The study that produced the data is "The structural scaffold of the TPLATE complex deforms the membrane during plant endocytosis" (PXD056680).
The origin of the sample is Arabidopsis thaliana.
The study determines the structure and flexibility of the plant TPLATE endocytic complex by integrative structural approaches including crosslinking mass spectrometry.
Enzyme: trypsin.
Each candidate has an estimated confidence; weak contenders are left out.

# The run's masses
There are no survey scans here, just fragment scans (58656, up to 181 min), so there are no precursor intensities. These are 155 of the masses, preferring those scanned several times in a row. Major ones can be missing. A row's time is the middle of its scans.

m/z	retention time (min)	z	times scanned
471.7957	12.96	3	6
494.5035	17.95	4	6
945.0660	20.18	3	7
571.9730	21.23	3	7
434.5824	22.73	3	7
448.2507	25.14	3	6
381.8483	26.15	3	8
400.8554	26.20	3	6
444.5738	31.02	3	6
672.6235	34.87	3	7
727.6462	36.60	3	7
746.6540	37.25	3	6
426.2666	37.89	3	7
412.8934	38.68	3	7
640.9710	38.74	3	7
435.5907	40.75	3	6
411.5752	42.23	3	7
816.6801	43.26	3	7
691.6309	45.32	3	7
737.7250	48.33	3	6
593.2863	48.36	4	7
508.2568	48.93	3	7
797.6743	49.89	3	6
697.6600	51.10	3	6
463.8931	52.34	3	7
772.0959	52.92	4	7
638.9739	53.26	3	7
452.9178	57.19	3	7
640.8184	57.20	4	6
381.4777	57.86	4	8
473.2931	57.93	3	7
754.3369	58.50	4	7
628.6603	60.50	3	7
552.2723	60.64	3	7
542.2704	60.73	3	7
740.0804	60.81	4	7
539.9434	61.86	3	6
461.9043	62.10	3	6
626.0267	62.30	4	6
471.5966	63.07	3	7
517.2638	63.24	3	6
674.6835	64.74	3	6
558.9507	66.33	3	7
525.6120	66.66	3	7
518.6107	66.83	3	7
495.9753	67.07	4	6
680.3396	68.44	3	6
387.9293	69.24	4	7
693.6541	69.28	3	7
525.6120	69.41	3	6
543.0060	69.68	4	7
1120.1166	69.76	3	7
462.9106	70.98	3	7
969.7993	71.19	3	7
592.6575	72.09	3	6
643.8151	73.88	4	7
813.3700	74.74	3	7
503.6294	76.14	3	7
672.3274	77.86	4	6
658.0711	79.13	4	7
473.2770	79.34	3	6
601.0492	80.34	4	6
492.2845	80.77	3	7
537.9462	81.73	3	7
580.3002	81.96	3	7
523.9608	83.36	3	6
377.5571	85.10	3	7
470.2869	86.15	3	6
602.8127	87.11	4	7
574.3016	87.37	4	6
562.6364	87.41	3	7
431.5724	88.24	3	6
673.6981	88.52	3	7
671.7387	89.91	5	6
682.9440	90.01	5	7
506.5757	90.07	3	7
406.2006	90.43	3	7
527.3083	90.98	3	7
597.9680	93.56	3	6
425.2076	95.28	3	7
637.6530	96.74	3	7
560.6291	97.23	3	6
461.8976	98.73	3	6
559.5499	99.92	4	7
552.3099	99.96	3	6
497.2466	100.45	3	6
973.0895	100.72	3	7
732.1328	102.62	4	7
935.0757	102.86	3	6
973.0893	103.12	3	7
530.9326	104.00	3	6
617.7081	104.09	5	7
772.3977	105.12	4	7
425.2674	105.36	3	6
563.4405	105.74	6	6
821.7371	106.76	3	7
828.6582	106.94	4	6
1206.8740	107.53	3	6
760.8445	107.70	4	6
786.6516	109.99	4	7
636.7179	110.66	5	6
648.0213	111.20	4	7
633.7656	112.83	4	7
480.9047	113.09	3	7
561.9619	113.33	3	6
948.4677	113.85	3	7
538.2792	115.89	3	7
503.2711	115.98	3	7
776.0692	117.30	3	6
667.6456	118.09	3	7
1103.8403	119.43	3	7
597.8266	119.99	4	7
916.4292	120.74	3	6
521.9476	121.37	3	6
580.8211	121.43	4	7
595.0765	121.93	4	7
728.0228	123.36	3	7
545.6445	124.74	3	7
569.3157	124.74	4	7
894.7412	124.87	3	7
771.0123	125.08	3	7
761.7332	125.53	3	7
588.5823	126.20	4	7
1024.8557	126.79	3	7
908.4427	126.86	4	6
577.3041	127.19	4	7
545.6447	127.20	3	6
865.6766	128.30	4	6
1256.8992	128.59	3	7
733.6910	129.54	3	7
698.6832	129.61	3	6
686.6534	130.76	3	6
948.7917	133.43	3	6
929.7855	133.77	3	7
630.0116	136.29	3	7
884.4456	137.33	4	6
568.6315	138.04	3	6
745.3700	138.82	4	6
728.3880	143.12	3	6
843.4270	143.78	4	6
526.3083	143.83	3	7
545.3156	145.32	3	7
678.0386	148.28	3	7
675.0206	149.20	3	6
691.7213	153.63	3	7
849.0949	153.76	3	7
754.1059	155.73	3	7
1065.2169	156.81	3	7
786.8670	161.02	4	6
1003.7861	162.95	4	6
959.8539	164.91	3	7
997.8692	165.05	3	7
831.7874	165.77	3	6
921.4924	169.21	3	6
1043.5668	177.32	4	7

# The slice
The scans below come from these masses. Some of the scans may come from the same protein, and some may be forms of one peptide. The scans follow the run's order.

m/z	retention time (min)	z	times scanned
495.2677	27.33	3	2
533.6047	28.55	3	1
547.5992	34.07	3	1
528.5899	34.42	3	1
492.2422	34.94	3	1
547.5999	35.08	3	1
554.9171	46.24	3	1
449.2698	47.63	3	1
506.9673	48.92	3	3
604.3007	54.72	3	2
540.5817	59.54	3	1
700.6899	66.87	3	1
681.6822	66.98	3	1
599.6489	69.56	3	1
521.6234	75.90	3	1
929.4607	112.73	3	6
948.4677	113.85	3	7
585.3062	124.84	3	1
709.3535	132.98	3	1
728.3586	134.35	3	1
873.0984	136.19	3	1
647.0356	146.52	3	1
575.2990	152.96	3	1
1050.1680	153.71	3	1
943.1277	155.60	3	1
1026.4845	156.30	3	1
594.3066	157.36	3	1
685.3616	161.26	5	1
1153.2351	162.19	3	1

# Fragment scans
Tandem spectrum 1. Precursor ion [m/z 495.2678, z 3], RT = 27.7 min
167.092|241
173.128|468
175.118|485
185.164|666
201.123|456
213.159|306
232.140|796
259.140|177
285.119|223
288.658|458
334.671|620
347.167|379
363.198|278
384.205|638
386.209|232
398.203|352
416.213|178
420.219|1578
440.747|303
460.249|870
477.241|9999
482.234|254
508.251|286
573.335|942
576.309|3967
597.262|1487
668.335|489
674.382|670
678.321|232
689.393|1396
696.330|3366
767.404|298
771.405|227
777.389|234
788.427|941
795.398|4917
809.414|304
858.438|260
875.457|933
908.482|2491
Assignments:
175.12: y1
363.20: y3
420.22: y4
477.24: y5
576.31: y6
288.66: y6++
689.39: y7
482.23: b4
597.26: b5
696.33: b6
795.40: b7
398.20: b7++
908.48: b8
259.14: y2-NH3
678.32: b6-H2O
777.39: b7-H2O
668.34: a6
767.40: a7
173.13: TV-CO internal
185.16: VL-CO internal
201.12: TV internal
213.16: VL internal
508.25: VH[Carbamidomethyl]DV internal
Rank 1: STVH[Carbamidomethyl]DVVLVGGSTR
Assignment confidence: 40%
Runners-up: [Carbamidomethyl]-STVHDVVLVGGSTR [35%]
The doubt is over which residue is modified.
Source protein: Heat shock 70 kDa protein 1 (HSP70-1, P22953), if the peptide is right

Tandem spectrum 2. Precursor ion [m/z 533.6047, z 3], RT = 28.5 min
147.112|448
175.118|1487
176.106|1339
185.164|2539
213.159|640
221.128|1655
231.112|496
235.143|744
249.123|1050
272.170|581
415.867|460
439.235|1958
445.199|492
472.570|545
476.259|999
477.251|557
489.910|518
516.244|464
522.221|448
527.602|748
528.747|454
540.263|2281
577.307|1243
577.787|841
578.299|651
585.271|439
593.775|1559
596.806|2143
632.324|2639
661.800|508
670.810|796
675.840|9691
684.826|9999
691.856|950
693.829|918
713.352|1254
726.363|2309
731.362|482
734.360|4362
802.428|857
Assignments:
175.12: y1
439.24: y7++
540.26: y9++
596.81: y10++
632.32: y11++
675.84: y12++
726.36: y13++
249.12: b2
231.11: b2-H2O
221.13: a2
527.60: precursor-H2O+++
Rank 1: FTSALSDSQYRPAR
Assignment confidence: 99%
Source protein: DNA-directed RNA polymerase III subunit 2 (NRPC2, F4KD38)

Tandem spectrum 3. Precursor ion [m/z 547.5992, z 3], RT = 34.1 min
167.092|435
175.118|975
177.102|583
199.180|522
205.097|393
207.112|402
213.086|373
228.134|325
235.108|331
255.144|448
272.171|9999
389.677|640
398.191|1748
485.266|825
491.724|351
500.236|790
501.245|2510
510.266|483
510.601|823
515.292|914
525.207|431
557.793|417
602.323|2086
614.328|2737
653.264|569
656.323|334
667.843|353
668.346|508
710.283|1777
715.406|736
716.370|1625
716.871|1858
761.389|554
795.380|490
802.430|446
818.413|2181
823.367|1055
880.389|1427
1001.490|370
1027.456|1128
Assignments:
175.12: y1
272.17: y2
501.25: y4
614.33: y5
761.39: y6
818.41: y7
525.21: b4
653.26: b5
710.28: b6
823.37: b7
880.39: b8
1027.46: b9
255.14: y2-NH3
177.10: GF-CO internal
205.10: GF internal
213.09: DP internal
228.13: LN internal
Rank 1: [Carbamidomethyl]-SNEHQGIGFLNDPR
Assignment confidence: 45%
Runners-up: SNEH[Carbamidomethyl]QGIGFLNDPR [25%]; SNE[Carbamidomethyl]HQGIGFLNDPR [5%]
The doubt is over which residue is modified.
Source protein: Regulator of nonsense transcripts 1 homolog (UPF1, Q9FJR0), if the peptide is right

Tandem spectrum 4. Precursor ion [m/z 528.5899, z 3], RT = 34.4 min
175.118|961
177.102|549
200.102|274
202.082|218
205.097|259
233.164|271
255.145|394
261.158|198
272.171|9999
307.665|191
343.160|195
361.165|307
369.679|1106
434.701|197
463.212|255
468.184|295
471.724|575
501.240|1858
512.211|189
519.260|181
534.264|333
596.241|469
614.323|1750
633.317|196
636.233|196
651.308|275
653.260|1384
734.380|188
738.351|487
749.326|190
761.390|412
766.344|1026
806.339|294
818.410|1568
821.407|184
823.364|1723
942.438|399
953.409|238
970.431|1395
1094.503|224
Assignments:
175.12: y1
272.17: y2
501.24: y4
614.32: y5
307.67: y5++
761.39: y6
818.41: y7
202.08: b2
468.18: b4
596.24: b5
653.26: b6
766.34: b7
823.36: b8
970.43: b9
255.15: y2-NH3
636.23: b6-NH3
749.33: b7-NH3
806.34: b8-NH3
953.41: b9-NH3
738.35: a7
942.44: a9
177.10: GF-CO internal
205.10: GF internal
233.16: FL-CO internal
261.16: FL internal
343.16: LND internal
Rank 1: SNEHQGIGFLNDPR
Assignment confidence: 99%
Source protein: Regulator of nonsense transcripts 1 homolog (UPF1, Q9FJR0)

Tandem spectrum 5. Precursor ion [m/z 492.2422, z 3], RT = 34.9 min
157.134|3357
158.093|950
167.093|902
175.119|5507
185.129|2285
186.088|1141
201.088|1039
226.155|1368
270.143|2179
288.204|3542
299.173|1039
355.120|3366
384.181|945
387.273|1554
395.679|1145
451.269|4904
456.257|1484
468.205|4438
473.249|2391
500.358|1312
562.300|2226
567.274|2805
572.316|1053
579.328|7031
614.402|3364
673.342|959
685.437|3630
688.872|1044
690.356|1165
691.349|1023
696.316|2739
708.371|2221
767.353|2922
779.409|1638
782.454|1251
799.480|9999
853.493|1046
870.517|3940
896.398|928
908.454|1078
Assignments:
175.12: y1
288.20: y2
451.27: y3
579.33: y4
708.37: y5
779.41: y6
908.45: y7
355.12: b3
468.21: b4
567.27: b5
696.32: b6
767.35: b7
384.18: b7++
896.40: b8
158.09: y1-NH3
562.30: y4-NH3
690.36: y5-H2O
691.35: y5-NH3
201.09: EA internal
Rank 1: C[Carbamidomethyl]GHLVEAEQYIR
Assignment confidence: 99%
Source protein: Pentatricopeptide repeat-containing protein At2g15690, mitochondrial (PCMP-H66, Q9ZQE5)

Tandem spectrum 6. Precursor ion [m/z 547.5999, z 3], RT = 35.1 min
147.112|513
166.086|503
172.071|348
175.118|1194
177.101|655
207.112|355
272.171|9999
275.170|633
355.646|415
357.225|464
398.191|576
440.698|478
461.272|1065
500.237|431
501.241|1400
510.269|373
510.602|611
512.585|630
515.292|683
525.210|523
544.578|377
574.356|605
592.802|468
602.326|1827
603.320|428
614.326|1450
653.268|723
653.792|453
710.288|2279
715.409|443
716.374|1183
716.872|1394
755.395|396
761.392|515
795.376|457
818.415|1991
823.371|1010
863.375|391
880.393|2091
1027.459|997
Assignments:
175.12: y1
272.17: y2
501.24: y4
614.33: y5
761.39: y6
818.42: y7
525.21: b4
653.27: b5
710.29: b6
355.65: b6++
823.37: b7
880.39: b8
440.70: b8++
1027.46: b9
863.38: b8-NH3
795.38: a7
Rank 1: [Carbamidomethyl]-SNEHQGIGFLNDPR
Assignment confidence: 40%
Runners-up: SNEH[Carbamidomethyl]QGIGFLNDPR [25%]; SNE[Carbamidomethyl]HQGIGFLNDPR [5%]
The doubt is over which residue is modified.
Source protein: Regulator of nonsense transcripts 1 homolog (UPF1, Q9FJR0), if the peptide is right

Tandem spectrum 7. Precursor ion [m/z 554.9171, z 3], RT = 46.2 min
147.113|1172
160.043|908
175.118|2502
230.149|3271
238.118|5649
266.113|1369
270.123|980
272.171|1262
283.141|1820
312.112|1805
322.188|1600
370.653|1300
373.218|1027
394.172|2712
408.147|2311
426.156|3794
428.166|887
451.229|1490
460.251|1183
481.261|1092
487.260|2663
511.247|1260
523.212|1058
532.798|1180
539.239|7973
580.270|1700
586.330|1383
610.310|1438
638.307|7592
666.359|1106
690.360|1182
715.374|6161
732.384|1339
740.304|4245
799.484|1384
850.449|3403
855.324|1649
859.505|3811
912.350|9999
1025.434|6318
Assignments:
175.12: y1
322.19: y2
451.23: y3
580.27: y4
740.30: y5
370.65: y5++
855.32: y6
428.17: y6++
912.35: y7
1025.43: y8
312.11: b2
426.16: b3
539.24: b4
270.12: b4++
638.31: b5
408.15: b3-H2O
511.25: a4
610.31: a5
Rank 1: [Carbamyl]-HMNLVLGDC[Carbamidomethyl]EEFR
Assignment confidence: 85%
Source protein: Small nuclear ribonucleoprotein-associated protein (At4g20440, A0A384KCA8)

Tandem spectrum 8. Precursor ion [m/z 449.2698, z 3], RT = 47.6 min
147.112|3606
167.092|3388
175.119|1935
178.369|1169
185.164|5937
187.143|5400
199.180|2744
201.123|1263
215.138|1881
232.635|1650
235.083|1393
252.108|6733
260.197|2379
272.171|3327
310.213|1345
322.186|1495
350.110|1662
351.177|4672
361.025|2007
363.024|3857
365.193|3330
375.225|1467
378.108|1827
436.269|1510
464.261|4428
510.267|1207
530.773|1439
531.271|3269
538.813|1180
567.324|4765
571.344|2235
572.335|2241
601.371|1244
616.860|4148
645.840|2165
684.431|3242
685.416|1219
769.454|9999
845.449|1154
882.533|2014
Assignments:
147.11: y1
260.20: y2
187.14: y3++
601.37: y5
769.45: y7
882.53: y8
538.81: y9++
567.32: y10++
616.86: y11++
464.26: b4
232.64: b4++
185.16: a2
436.27: a4
252.11: GH[Carbamidomethyl] internal
351.18: VGH[Carbamidomethyl] internal
365.19: GH[Carbamidomethyl]I internal
510.27: PANNL internal
Rank 1: LVGH[Carbamidomethyl]IPANNLLK
Assignment confidence: 90%
Source protein: AT5g35440/MOK9_2 (NOT10, Q93ZI7)

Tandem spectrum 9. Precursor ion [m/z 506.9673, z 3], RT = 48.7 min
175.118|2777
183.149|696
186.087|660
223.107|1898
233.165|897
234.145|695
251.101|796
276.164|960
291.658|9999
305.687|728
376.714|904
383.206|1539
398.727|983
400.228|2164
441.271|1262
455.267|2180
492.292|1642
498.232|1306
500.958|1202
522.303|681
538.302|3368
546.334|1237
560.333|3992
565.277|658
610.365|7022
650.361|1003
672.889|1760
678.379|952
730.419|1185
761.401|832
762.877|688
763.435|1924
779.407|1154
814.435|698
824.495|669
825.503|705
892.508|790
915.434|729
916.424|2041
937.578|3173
Assignments:
175.12: y1
400.23: y3
610.37: y5
305.69: y5++
824.50: y7
937.58: y8
234.15: b3++
291.66: b4++
398.73: b6++
455.27: b7++
560.33: b9++
672.89: b11++
383.21: y3-NH3
565.28: b4-NH3
779.41: b6-NH3
500.96: precursor-H2O+++
825.50: y7 isotope
Rank 1: [Carbamidomethyl]-RRPDLTLPLPQR
Assignment confidence: 65%
Source protein: Mitogen-activated protein kinase kinase 4 (MKK4, O80397), if the peptide is right

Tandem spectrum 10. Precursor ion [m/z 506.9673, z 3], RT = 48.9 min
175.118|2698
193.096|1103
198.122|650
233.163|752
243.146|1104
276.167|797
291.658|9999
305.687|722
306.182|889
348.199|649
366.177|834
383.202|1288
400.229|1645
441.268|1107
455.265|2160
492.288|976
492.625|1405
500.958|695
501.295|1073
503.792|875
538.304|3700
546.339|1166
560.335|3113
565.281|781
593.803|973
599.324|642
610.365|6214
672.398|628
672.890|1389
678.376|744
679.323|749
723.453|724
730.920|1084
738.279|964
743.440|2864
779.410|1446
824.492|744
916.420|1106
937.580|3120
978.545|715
Assignments:
175.12: y1
400.23: y3
610.37: y5
305.69: y5++
723.45: y6
824.49: y7
937.58: y8
291.66: b4++
348.20: b5++
455.27: b7++
503.79: b8++
560.34: b9++
672.89: b11++
383.20: y3-NH3
565.28: b4-NH3
779.41: b6-NH3
500.96: precursor-H2O+++
501.30: precursor-NH3+++
Rank 1: [Carbamidomethyl]-RRPDLTLPLPQR
Assignment confidence: 65%
Runners-up: RRPD[Carbamidomethyl]LTLPLPQR [5%]
The doubt is over which residue is modified.
Source protein: Mitogen-activated protein kinase kinase 4 (MKK4, O80397), if the peptide is right

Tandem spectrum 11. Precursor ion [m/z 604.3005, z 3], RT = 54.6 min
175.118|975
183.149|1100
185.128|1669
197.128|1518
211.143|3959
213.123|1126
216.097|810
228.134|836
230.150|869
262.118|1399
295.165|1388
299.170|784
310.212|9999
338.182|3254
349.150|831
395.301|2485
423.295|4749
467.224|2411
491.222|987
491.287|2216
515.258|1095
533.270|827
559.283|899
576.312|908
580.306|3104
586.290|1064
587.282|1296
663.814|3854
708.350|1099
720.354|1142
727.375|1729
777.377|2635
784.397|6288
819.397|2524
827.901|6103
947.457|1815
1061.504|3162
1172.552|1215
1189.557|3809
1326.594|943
Assignments:
175.12: y1
338.18: y2
467.22: y3
580.31: y4
727.38: y5
784.40: y6
947.46: y7
1061.50: y8
1189.56: y9
663.81: y10++
720.35: y11++
777.38: y12++
827.90: y13++
230.15: a2
216.10: TN internal
228.13: NL internal
Rank 1: [Carbamidomethyl]-VTNLHQNYGFIEYR
Assignment confidence: 85%
Source protein: Splicing factor 3B subunit 4 (Q8LAF1)

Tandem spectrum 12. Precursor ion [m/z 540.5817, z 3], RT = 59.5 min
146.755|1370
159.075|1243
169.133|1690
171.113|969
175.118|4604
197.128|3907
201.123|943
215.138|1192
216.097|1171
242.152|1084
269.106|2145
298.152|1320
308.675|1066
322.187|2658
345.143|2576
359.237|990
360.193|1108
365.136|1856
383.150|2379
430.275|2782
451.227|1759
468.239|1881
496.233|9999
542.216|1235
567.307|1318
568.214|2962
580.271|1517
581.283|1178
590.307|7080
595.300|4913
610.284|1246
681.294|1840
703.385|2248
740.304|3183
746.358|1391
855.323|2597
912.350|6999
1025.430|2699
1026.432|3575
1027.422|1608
Relative to scan 7, the neutral mass is about 43.01 Da lighter. Shared peaks include scan 7's y1, y2, y3, y4, y5, y6, y7 and y8. Shifted by that mass: that scan's b2 to 269.11, b3 to 383.15, b4 to 496.23, b5 to 595.30.
Assignments:
175.12: y1
322.19: y2
451.23: y3
580.27: y4
740.30: y5
855.32: y6
912.35: y7
1025.43: y8
269.11: b2
383.15: b3
496.23: b4
595.30: b5
298.15: b5++
365.14: b3-H2O
468.24: a4
567.31: a5
171.11: LG internal
Rank 1: HMNLVLGDC[Carbamidomethyl]EEFR
Assignment confidence: 99%
Source protein: Small nuclear ribonucleoprotein-associated protein (At4g20440, A0A384KCA8)

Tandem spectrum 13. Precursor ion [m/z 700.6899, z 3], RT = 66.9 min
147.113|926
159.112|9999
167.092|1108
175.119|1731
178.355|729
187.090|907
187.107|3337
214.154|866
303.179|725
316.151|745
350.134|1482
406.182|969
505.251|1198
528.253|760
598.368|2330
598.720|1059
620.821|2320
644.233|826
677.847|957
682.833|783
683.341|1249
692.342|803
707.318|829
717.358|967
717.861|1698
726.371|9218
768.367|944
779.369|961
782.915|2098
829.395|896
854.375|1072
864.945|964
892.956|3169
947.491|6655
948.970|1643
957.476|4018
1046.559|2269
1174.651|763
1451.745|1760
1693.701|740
Assignments:
175.12: y1
303.18: y2
598.37: y5
947.49: y8
1046.56: y9
620.82: y10++
677.85: y11++
1451.75: y12
726.37: y12++
782.92: y13++
892.96: y15++
957.48: y16++
187.11: b2
316.15: b3
717.36: y12-H2O++
717.86: y12-NH3++
948.97: y16-NH3++
159.11: a2
350.13: EGY internal
406.18: PNH[Carbamidomethyl] internal
505.25: PNH[Carbamidomethyl]V internal
Rank 1: SVEGYIPNH[Carbamidomethyl]VGYEPVVQR
Assignment confidence: 90%
Source protein: Zinc finger CCCH domain-containing protein 17 (At2g02160, Q9ZUM0)

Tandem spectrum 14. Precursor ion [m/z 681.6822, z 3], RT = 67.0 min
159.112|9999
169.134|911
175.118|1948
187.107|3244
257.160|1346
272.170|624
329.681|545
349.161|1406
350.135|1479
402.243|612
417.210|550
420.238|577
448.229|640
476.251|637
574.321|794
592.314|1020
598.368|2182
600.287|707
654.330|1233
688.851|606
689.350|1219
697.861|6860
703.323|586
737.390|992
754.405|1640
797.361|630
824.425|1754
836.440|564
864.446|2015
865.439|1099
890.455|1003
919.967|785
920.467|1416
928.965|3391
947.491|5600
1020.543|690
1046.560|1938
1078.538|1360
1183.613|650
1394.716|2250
Against scan 13, the neutral mass is about 57.02 Da lighter. Recurring here: scan 13's b2, y1, y5, y8 and y9. Shifted by that mass, divided by the ion's charge: scan 13's y10++ to 592.31, y12 to 1394.72, y12++ to 697.86, y13++ to 754.41, y15++ to 864.45.
Assignments:
175.12: y1
402.24: y3
598.37: y5
947.49: y8
1046.56: y9
1183.61: y10
592.31: y10++
1394.72: y12
697.86: y12++
754.41: y13++
864.45: y15++
928.97: y16++
187.11: b2
688.85: y12-H2O++
689.35: y12-NH3++
919.97: y16-H2O++
1078.54: b10-H2O
159.11: a2
349.16: PNH internal
350.14: EGY internal
448.23: PNHV internal
920.47: y16-H2O++ isotope
Rank 1: SVEGYIPNHVGYEPVVQR
Assignment confidence: 99%
Source protein: Zinc finger CCCH domain-containing protein 17 (At2g02160, Q9ZUM0)

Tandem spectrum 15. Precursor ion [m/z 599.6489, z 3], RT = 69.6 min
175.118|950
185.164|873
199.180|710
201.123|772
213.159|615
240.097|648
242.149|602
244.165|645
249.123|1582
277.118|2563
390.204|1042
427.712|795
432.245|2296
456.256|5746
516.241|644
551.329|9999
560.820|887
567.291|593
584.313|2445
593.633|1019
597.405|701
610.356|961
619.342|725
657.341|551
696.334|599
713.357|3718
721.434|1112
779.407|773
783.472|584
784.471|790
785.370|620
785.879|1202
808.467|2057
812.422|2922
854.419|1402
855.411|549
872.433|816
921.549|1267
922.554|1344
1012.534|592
Assignments:
175.12: y1
456.26: y4
584.31: y5
713.36: y6
812.42: y7
1012.53: y9
657.34: b6
872.43: b8
567.29: y5-NH3
696.33: y6-NH3
854.42: b8-H2O
855.41: b8-NH3
Rank 1: [Carbamyl]-VLGNMVQSLVEQPSPR
Assignment confidence: 40%
Source protein: Cell differentiation protein RCD1 homolog (At3g20800, A0A384KHS9), if the peptide is right

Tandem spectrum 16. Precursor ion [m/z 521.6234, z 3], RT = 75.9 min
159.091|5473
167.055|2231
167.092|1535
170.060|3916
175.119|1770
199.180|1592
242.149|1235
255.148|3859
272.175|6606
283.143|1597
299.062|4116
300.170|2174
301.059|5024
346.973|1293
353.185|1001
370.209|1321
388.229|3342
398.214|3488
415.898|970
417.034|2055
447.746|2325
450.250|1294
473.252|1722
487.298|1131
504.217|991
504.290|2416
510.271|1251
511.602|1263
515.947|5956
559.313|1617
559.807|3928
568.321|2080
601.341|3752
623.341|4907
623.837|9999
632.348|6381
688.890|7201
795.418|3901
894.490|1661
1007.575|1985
Assignments:
175.12: y1
388.23: y4
487.30: y5
601.34: y6
795.42: y7
398.21: y7++
894.49: y8
447.75: y8++
1007.58: y9
504.29: y9++
568.32: y10++
632.35: y11++
688.89: y12++
300.17: b2
559.81: y10-NH3++
623.84: y11-NH3++
473.25: b7-NH3++
272.18: a2
515.95: precursor-NH3+++
242.15: LQ internal
370.21: LQQ internal
159.09: imm(W)
Rank 1: WLQQLVH[Carbamidomethyl]NVGVGR
Assignment confidence: 90%
Source protein: Cell differentiation protein RCD1 homolog (At3g20800, A0A384KHS9)

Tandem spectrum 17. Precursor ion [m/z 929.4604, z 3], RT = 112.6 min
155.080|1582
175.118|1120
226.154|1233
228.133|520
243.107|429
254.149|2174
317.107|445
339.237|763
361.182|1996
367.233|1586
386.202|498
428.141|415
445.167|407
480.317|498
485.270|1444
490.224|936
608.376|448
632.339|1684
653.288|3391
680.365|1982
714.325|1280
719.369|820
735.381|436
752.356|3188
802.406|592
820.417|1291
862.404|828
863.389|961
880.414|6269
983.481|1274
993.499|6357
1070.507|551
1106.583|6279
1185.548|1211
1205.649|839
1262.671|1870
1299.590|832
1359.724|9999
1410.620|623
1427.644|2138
Assignments:
175.12: y1
361.18: y3
490.22: y4
653.29: y5
752.36: y6
880.41: y7
993.50: y8
1106.58: y9
1205.65: y10
1262.67: y11
1359.72: y12
680.37: y12++
386.20: b3
485.27: b4
632.34: b5
719.37: b6
820.42: b7
983.48: b8
1070.51: b9
1185.55: b10
1299.59: b11
1427.64: b12
714.33: b12++
862.40: y7-H2O
863.39: y7-NH3
802.41: b7-H2O
1410.62: b12-NH3
155.08: PG internal
228.13: QV internal
243.11: NQ internal
254.15: PGV internal
317.11: SDN internal
367.23: PGVL internal
445.17: SDNQ internal
480.32: PGVLI internal
608.38: PGVLIQ internal
Rank 1: KEQVFSTYSDNQPGVLIQVYEGER
Assignment confidence: 99%
Source protein: Heat shock 70 kDa protein 1 (HSP70-1, P22953) (or a close relative)

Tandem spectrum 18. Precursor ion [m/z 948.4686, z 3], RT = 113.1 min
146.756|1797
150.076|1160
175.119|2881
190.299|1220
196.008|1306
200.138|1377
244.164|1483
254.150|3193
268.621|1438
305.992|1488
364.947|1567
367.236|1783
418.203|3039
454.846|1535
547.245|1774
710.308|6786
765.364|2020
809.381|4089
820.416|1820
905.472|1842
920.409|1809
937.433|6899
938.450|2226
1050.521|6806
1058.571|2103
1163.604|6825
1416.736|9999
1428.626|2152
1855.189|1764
Assignments:
175.12: y1
418.20: y3
547.25: y4
710.31: y5
809.38: y6
937.43: y7
1050.52: y8
1163.60: y9
1416.74: y12
820.42: b7
920.41: y7-NH3
254.15: PGV internal
367.24: PGVL internal
Rank 1: KEQVFSTYSDNQPGVLIQVYEGE[Carbamidomethyl]R
Assignment confidence: 35%
Source protein: Heat shock 70 kDa protein 1 (HSP70-1, P22953) (or a close relative), if the peptide is right

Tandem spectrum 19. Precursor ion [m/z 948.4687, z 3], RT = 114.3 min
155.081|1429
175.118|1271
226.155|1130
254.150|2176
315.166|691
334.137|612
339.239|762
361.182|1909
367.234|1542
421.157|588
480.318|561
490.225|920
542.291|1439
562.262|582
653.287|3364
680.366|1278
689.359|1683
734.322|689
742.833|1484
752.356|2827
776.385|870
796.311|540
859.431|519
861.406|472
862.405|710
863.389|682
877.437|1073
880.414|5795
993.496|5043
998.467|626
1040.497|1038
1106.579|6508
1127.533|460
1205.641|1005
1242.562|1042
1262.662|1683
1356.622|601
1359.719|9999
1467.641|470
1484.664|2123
Relative to scan 17, the neutral mass is about 57.02 Da heavier. The peaks in common include that scan's y6, y7, y8, y9, y10, y11, y12 and y12++. Shifted by that mass: that scan's b4 to 542.29, b5 to 689.36, b6 to 776.39, b7 to 877.44, b8 to 1040.50.
Assignments:
175.12: y1
361.18: y3
490.23: y4
653.29: y5
752.36: y6
880.41: y7
993.50: y8
1106.58: y9
1205.64: y10
1262.66: y11
1359.72: y12
680.37: y12++
315.17: b2
542.29: b4
689.36: b5
776.39: b6
877.44: b7
1040.50: b8
1127.53: b9
1242.56: b10
1484.66: b12
742.83: b12++
862.41: y7-H2O
863.39: y7-NH3
859.43: b7-H2O
1467.64: b12-NH3
734.32: b12-NH3++
155.08: PG internal
254.15: PGV internal
367.23: PGVL internal
480.32: PGVLI internal
Rank 1: [Carbamidomethyl]-KEQVFSTYSDNQPGVLIQVYEGER
Assignment confidence: 55%
Runners-up: KE[Carbamidomethyl]QVFSTYSDNQPGVLIQVYEGER [10%]
The doubt is over which residue is modified.
Source protein: Heat shock 70 kDa protein 1 (HSP70-1, P22953) (or a close relative), if the peptide is right

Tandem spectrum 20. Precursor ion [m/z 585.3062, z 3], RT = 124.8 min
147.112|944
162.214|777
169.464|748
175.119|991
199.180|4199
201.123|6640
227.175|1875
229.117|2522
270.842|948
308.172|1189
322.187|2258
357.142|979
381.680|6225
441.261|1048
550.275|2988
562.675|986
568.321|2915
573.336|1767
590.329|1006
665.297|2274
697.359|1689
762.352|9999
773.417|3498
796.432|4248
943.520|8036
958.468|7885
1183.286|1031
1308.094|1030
Assignments:
175.12: y1
322.19: y2
550.28: y4
665.30: y5
762.35: y6
381.68: y6++
958.47: y8
229.12: b2
697.36: b6
796.43: b7
201.12: a2
308.17: AHV internal
Rank 1: DLFLAHVPVPDNNFR
Assignment confidence: 99%
Source protein: DNA-directed RNA polymerase III subunit 2 (NRPC2, F4KD38)

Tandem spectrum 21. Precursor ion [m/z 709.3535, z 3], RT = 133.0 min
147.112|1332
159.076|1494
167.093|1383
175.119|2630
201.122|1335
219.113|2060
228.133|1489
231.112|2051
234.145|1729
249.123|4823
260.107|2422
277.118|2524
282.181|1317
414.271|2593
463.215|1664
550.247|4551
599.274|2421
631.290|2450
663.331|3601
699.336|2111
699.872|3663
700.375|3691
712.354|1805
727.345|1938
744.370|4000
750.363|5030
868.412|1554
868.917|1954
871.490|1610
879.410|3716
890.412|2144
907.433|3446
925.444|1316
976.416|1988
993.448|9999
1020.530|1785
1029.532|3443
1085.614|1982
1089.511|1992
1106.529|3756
Assignments:
147.11: y1
234.15: y2
463.22: y4
550.25: y5
663.33: y6
750.36: y7
879.41: y8
993.45: y9
1106.53: y10
260.11: b2
631.29: b6
744.37: b7
907.43: b8
1020.53: b9
976.42: y9-NH3
1089.51: y10-NH3
868.92: y16-NH3++
727.35: b7-NH3
890.41: b8-NH3
201.12: LS internal
228.13: LN internal
Rank 1: VC[Carbamidomethyl]LSNGIYLLNESLSNDSK
Assignment confidence: 99%
Source protein: AT5g35440/MOK9_2 (NOT10, Q93ZI7)

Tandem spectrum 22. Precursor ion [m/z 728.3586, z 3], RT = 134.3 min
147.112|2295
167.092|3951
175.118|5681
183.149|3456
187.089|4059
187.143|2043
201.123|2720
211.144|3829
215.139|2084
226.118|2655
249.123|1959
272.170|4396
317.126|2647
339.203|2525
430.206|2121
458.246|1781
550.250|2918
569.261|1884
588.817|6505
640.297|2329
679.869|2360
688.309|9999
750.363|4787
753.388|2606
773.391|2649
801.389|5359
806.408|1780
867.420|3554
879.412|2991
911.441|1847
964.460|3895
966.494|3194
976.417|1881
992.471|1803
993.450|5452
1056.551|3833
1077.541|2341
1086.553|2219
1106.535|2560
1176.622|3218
Against scan 21, the neutral mass is about 57.02 Da heavier. Recurring here: that scan's y1, y5, y7, y8, y9 and y10. Moved by the same mass: that scan's b2 to 317.13, b6 to 688.31, b7 to 801.39, b8 to 964.46, b9 to 1077.54.
Assignments:
147.11: y1
550.25: y5
750.36: y7
879.41: y8
993.45: y9
1106.54: y10
317.13: b2
430.21: b3
688.31: b6
801.39: b7
964.46: b8
1077.54: b9
976.42: y9-NH3
Rank 1: [Carbamidomethyl]-VC[Carbamidomethyl]LSNGIYLLNESLSNDSK
Assignment confidence: 90%
Source protein: AT5g35440/MOK9_2 (NOT10, Q93ZI7)

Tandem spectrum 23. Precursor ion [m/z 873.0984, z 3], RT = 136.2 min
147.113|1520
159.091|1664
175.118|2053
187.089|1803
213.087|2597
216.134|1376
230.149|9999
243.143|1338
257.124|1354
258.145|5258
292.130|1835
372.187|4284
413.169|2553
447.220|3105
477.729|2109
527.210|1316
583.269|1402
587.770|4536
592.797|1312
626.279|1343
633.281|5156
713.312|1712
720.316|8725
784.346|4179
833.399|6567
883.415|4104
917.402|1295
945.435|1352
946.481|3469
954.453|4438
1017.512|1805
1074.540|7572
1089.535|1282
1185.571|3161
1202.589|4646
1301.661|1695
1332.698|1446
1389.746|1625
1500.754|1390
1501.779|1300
Assignments:
147.11: y1
447.22: y4
633.28: y6
720.32: y7
833.40: y8
946.48: y9
1017.51: y10
1074.54: y11
1202.59: y12
1301.66: y13
1500.75: y16
258.15: b2
372.19: b3
713.31: b6
784.35: b7
883.42: b8
954.45: b9
187.09: y3-NH3++
1185.57: y12-NH3
592.80: y12-H2O++
230.15: a2
213.09: PD internal
257.12: QGA internal
292.13: AYG internal
413.17: PDEA internal
583.27: PDEAVA internal
Rank 1: [Carbamidomethyl]-SINPDEAVAYGAAVQGAILSGEGNEK
Assignment confidence: 70%
Source protein: Heat shock 70 kDa protein 1 (HSP70-1, P22953), if the peptide is right

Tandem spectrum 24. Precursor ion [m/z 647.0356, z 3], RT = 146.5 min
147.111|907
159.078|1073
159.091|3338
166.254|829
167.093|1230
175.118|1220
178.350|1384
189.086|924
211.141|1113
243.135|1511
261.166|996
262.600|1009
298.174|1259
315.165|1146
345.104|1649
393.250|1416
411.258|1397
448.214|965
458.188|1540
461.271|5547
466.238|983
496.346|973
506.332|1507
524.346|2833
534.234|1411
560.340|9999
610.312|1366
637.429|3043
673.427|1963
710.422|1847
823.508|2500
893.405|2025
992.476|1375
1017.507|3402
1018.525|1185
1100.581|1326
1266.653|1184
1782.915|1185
Assignments:
147.11: y1
461.27: y4
560.34: y5
673.43: y6
1017.51: y9
211.14: b2
411.26: b4
524.35: b5
637.43: b6
823.51: b7
1266.65: b11
393.25: b4-H2O
506.33: b5-H2O
496.35: a5
298.17: PIS internal
315.17: VSQ internal
345.10: DDN internal
458.19: DDNI internal
710.42: PISILW internal
159.09: imm(W)
Rank 1: IPISILWVDDNIVSQVK
Assignment confidence: 99%
Source protein: Large ribosomal subunit protein uL3m (RPL3B, Q9LRN8)

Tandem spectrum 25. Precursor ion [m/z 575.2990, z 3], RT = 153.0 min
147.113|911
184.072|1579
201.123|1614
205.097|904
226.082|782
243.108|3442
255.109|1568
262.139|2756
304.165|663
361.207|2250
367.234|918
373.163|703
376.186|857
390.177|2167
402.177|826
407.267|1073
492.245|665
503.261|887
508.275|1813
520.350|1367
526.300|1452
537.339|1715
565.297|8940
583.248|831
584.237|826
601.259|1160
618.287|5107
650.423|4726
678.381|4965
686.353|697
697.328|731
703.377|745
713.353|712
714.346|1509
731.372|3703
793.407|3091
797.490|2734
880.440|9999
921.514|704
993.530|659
Assignments:
147.11: y1
262.14: y2
361.21: y3
508.28: y4
565.30: y5
678.38: y6
793.41: y7
880.44: y8
993.53: y9
243.11: b2
390.18: b3
503.26: b4
618.29: b5
731.37: b6
226.08: b2-NH3
601.26: b5-NH3
714.35: b6-NH3
703.38: a6
201.12: LS internal
205.10: GF internal
304.17: GFV internal
376.19: FLD internal
Rank 1: NQFLDLLSDIGFVDK
Assignment confidence: 90%
Source protein: DExH-box ATP-dependent RNA helicase DExH1 (At2g35920, F4ILR7)

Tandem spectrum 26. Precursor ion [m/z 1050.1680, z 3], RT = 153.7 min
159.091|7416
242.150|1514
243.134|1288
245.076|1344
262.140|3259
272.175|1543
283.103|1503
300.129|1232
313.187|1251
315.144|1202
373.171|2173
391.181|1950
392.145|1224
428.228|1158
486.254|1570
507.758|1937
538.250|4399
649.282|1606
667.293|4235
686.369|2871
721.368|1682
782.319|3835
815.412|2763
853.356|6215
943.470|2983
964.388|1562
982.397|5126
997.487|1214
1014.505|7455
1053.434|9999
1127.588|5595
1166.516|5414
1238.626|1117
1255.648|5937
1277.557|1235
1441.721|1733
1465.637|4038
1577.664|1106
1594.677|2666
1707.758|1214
Assignments:
262.14: y2
391.18: y3
538.25: y4
667.29: y5
782.32: y6
853.36: y7
982.40: y8
1053.43: y9
1166.52: y10
1465.64: y13
1594.68: y14
1707.76: y15
486.25: b4
686.37: b6
815.41: b7
943.47: b8
1014.51: b9
507.76: b9++
1127.59: b10
1255.65: b11
1441.72: b12
721.37: b12++
373.17: y3-H2O
649.28: y5-H2O
964.39: y8-H2O
1277.56: y11-NH3
1577.66: y14-NH3
997.49: b9-NH3
1238.63: b11-NH3
242.15: IQ internal
243.13: IE internal
245.08: ED internal
300.13: GNQ internal
313.19: QAI internal
315.14: QW internal
392.15: DEF internal
428.23: IQW internal
159.09: imm(W)
Rank 1: KIEDSIEQAIQWLEGNQLAEADEFEDK
Assignment confidence: 99%
Source protein: Heat shock 70 kDa protein 1 (HSP70-1, P22953)

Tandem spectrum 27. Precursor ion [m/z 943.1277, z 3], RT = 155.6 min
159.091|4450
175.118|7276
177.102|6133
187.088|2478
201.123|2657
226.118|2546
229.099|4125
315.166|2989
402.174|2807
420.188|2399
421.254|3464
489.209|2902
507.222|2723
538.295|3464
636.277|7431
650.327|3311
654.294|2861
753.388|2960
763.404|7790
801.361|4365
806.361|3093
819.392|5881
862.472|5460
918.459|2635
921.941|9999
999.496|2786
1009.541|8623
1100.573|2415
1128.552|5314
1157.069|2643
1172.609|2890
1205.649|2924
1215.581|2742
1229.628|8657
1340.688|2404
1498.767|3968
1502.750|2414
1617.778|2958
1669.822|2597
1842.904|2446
Assignments:
175.12: y1
999.50: y8
1128.55: y9
1340.69: y11
1669.82: y14
315.17: b3
159.09: imm(W)
Rank 1: NSLEAWSGAQIDVDLVEATIEHIC[Carbamidomethyl]R with an M+1 precursor
Assignment confidence: 50%
Runners-up: NSLEAWSGAQ[Deamidated]IDVDLVEATIEHIC[Carbamidomethyl]R [35%]
Either deamidation, or the instrument picked a heavier isotope.
Source protein: DExH-box ATP-dependent RNA helicase DExH1 (At2g35920, F4ILR7)

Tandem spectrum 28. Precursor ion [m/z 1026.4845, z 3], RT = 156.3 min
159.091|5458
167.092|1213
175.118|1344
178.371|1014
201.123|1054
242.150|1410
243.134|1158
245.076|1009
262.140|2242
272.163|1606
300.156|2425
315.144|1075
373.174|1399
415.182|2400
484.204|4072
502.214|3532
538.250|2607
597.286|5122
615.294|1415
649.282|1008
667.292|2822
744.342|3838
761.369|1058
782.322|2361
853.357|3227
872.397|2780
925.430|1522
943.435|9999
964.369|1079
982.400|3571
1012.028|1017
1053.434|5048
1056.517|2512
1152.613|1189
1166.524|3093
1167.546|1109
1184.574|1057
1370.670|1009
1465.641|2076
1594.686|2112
Compared with scan 26, the neutral mass is about 71.05 Da lighter. Shared peaks include that scan's y5, y6, y7, y8, y9, y10, y13 and y14. Moved by the same mass: that scan's b9 to 943.44 (b8 here), b10 to 1056.52 (b9 here), b11 to 1184.57 (b10 here), b12 to 1370.67 (b11 here).
Assignments:
262.14: y2
538.25: y4
667.29: y5
782.32: y6
853.36: y7
982.40: y8
1053.43: y9
1166.52: y10
1465.64: y13
1594.69: y14
1167.55: y20++
300.16: b2
415.18: b3
502.21: b4
615.29: b5
744.34: b6
872.40: b7
943.44: b8
1056.52: b9
1184.57: b10
1370.67: b11
373.17: y3-H2O
649.28: y5-H2O
484.20: b4-H2O
597.29: b5-H2O
925.43: b8-H2O
272.16: a2
201.12: SI internal
242.15: IQ internal
243.13: IE internal
245.08: ED internal
315.14: QW internal
159.09: imm(W)
Rank 1: [Carbamidomethyl]-IEDSIEQAIQWLEGNQLAEADEFEDK
Assignment confidence: 75%
Source protein: Heat shock 70 kDa protein 1 (HSP70-1, P22953), if the peptide is right

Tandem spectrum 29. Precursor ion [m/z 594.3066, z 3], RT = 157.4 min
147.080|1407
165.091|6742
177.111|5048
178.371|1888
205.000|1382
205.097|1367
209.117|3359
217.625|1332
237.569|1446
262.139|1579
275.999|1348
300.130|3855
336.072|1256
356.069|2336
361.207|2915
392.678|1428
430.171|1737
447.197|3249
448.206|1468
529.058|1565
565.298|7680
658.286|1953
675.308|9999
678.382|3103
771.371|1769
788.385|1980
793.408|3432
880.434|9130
Relative to scan 25, this peptide measures about 57.02 Da heavier. The peaks in common include that scan's y2, y3, y5, y6, y7 and y8. Shifted by that mass: that scan's b2 to 300.13, b3 to 447.20, b5 to 675.31, b6 to 788.39.
Assignments:
262.14: y2
361.21: y3
565.30: y5
678.38: y6
793.41: y7
880.43: y8
300.13: b2
447.20: b3
675.31: b5
788.39: b6
430.17: b3-NH3
658.29: b5-NH3
771.37: b6-NH3
205.10: GF internal
Rank 1: [Carbamidomethyl]-NQFLDLLSDIGFVDK
Assignment confidence: 70%
Source protein: DExH-box ATP-dependent RNA helicase DExH1 (At2g35920, F4ILR7), if the peptide is right

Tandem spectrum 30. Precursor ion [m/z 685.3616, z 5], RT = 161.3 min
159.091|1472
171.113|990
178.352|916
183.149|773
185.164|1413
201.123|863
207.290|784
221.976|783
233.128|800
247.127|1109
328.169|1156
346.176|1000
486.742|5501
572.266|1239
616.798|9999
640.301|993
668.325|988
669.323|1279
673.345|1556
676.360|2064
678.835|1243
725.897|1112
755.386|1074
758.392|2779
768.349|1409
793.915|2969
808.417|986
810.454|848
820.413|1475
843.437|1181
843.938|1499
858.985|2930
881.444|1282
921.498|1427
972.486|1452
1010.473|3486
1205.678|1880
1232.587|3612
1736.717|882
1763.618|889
Assignments:
972.49: y8
486.74: y8++
1232.59: y10
616.80: y10++
673.35: y11++
758.39: y13++
793.92: y14++
843.44: y15++
921.50: y17++
768.35: b7
881.44: b8
1010.47: b9
669.32: b12-H2O++
171.11: LG internal
346.18: PFT internal
843.94: y15++ isotope
Rank 1: ADTTHIEIEPFTILGVVAGLIPYPHHNQSPR
Assignment confidence: 90%
Source protein: DNA-directed RNA polymerase III subunit 2 (NRPC2, F4KD38)

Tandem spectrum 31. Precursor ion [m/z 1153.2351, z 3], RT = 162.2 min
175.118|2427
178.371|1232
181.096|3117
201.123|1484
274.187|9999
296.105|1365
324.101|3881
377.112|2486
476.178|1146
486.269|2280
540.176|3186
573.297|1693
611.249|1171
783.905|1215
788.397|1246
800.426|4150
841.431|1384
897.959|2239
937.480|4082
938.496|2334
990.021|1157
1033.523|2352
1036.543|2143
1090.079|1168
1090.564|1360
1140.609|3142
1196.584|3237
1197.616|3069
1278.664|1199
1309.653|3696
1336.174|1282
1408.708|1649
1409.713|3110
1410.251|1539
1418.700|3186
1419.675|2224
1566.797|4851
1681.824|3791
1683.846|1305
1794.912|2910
Assignments:
175.12: y1
274.19: y2
486.27: y4
573.30: y5
800.43: y8
937.48: y9
1036.54: y10
1196.58: y11
1309.65: y12
1566.80: y15
783.91: y15++
1681.82: y16
841.43: y16++
1794.91: y17
897.96: y17++
990.02: y19++
1033.52: y20++
1090.08: y21++
1140.61: y22++
1278.66: y24++
1336.17: y25++
1409.71: y26++
324.10: b2
540.18: b4
296.11: a2
201.12: LS internal
377.11: C[Carbamidomethyl]TD internal
476.18: C[Carbamidomethyl]TDV internal
Rank 1: YC[Carbamidomethyl]TDVFDYLTLSAIIDGTVLC[Carbamidomethyl]VHGGLSPDVR with an M+1 precursor
Assignment confidence: 99%
Source protein: Phytochrome-associated serine/threonine-protein phosphatase 1 (FYPP1, Q9SX52) (or a close relative)

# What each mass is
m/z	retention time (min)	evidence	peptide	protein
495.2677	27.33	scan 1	STVH[Carbamidomethyl]DVVLVGGSTR (only a guess)	HSP70-1, if the peptide is right
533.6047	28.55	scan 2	FTSALSDSQYRPAR	NRPC2
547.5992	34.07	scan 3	[Carbamidomethyl]-SNEHQGIGFLNDPR (only a guess)	UPF1, if the peptide is right
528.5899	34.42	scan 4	SNEHQGIGFLNDPR	UPF1
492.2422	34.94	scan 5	C[Carbamidomethyl]GHLVEAEQYIR	PCMP-H66
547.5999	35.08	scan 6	[Carbamidomethyl]-SNEHQGIGFLNDPR (only a guess)	UPF1, if the peptide is right
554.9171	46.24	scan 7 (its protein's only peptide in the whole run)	[Carbamyl]-HMNLVLGDC[Carbamidomethyl]EEFR	Small nuclear ribonucleoprotein-associated protein (A0A384KCA8) (rests on one peptide)
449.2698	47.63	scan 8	LVGH[Carbamidomethyl]IPANNLLK	NOT10
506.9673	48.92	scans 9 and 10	[Carbamidomethyl]-RRPDLTLPLPQR (uncertain)	MKK4, if the peptide is right
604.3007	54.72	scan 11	[Carbamidomethyl]-VTNLHQNYGFIEYR	Splicing factor 3B subunit 4 (Q8LAF1)
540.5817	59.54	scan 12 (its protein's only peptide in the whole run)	HMNLVLGDC[Carbamidomethyl]EEFR	Small nuclear ribonucleoprotein-associated protein (A0A384KCA8) (rests on one peptide)
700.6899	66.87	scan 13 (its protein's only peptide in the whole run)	SVEGYIPNH[Carbamidomethyl]VGYEPVVQR	At2g02160 (rests on one peptide)
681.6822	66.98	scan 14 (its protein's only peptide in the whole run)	SVEGYIPNHVGYEPVVQR	At2g02160 (rests on one peptide)
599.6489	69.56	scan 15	[Carbamyl]-VLGNMVQSLVEQPSPR (only a guess)	Cell differentiation protein RCD1 homolog (A0A384KHS9), if the peptide is right
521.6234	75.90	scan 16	WLQQLVH[Carbamidomethyl]NVGVGR	Cell differentiation protein RCD1 homolog (A0A384KHS9)
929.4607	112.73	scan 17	KEQVFSTYSDNQPGVLIQVYEGER	HSP70-1 (or a close relative)
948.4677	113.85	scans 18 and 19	[Carbamidomethyl]-KEQVFSTYSDNQPGVLIQVYEGER (uncertain)	HSP70-1 (or a close relative), if the peptide is right
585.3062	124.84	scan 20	DLFLAHVPVPDNNFR	NRPC2
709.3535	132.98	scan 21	VC[Carbamidomethyl]LSNGIYLLNESLSNDSK	NOT10
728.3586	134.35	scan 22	[Carbamidomethyl]-VC[Carbamidomethyl]LSNGIYLLNESLSNDSK	NOT10
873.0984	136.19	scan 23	[Carbamidomethyl]-SINPDEAVAYGAAVQGAILSGEGNEK (uncertain)	HSP70-1, if the peptide is right
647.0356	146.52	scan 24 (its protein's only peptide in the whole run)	IPISILWVDDNIVSQVK	RPL3B (rests on one peptide)
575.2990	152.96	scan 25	NQFLDLLSDIGFVDK	At2g35920
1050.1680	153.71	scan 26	KIEDSIEQAIQWLEGNQLAEADEFEDK	HSP70-1
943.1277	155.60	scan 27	NSLEAWSGAQIDVDLVEATIEHIC[Carbamidomethyl]R with an M+1 precursor (uncertain)	At2g35920
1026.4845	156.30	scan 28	[Carbamidomethyl]-IEDSIEQAIQWLEGNQLAEADEFEDK (uncertain)	HSP70-1, if the peptide is right
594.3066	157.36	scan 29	[Carbamidomethyl]-NQFLDLLSDIGFVDK (uncertain)	At2g35920, if the peptide is right
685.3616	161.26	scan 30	ADTTHIEIEPFTILGVVAGLIPYPHHNQSPR	NRPC2
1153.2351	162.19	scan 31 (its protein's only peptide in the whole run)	YC[Carbamidomethyl]TDVFDYLTLSAIIDGTVLC[Carbamidomethyl]VHGGLSPDVR with an M+1 precursor	FYPP1 (or a close relative) (rests on one peptide)

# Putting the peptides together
- Scans 2, 20 and 30: 3 peptides of DNA-directed RNA polymerase III subunit 2 (NRPC2, F4KD38). These scans cover residues 321-335, 674-704 and 859-872 of its 1161 residues.
- Scans 8, 21 and 22: 2 peptides of AT5g35440/MOK9_2 (NOT10, Q93ZI7). These scans cover residues 264-275 and 515-533 of its 786 residues.
- Scans 17 and 26: 2 peptides of Heat shock 70 kDa protein 1 (HSP70-1, P22953). These scans cover residues 430-453 and 575-601 of its 651 residues. 1 of the peptides could also come from a close relative. Scans 1, 18, 19, 23 and 28 may belong here too.
- Scans 25 and 27: 2 peptides of DExH-box ATP-dependent RNA helicase DExH1 (At2g35920, F4ILR7). These scans cover residues 475-499 and 813-827 of its 995 residues. Scan 29 may belong here too.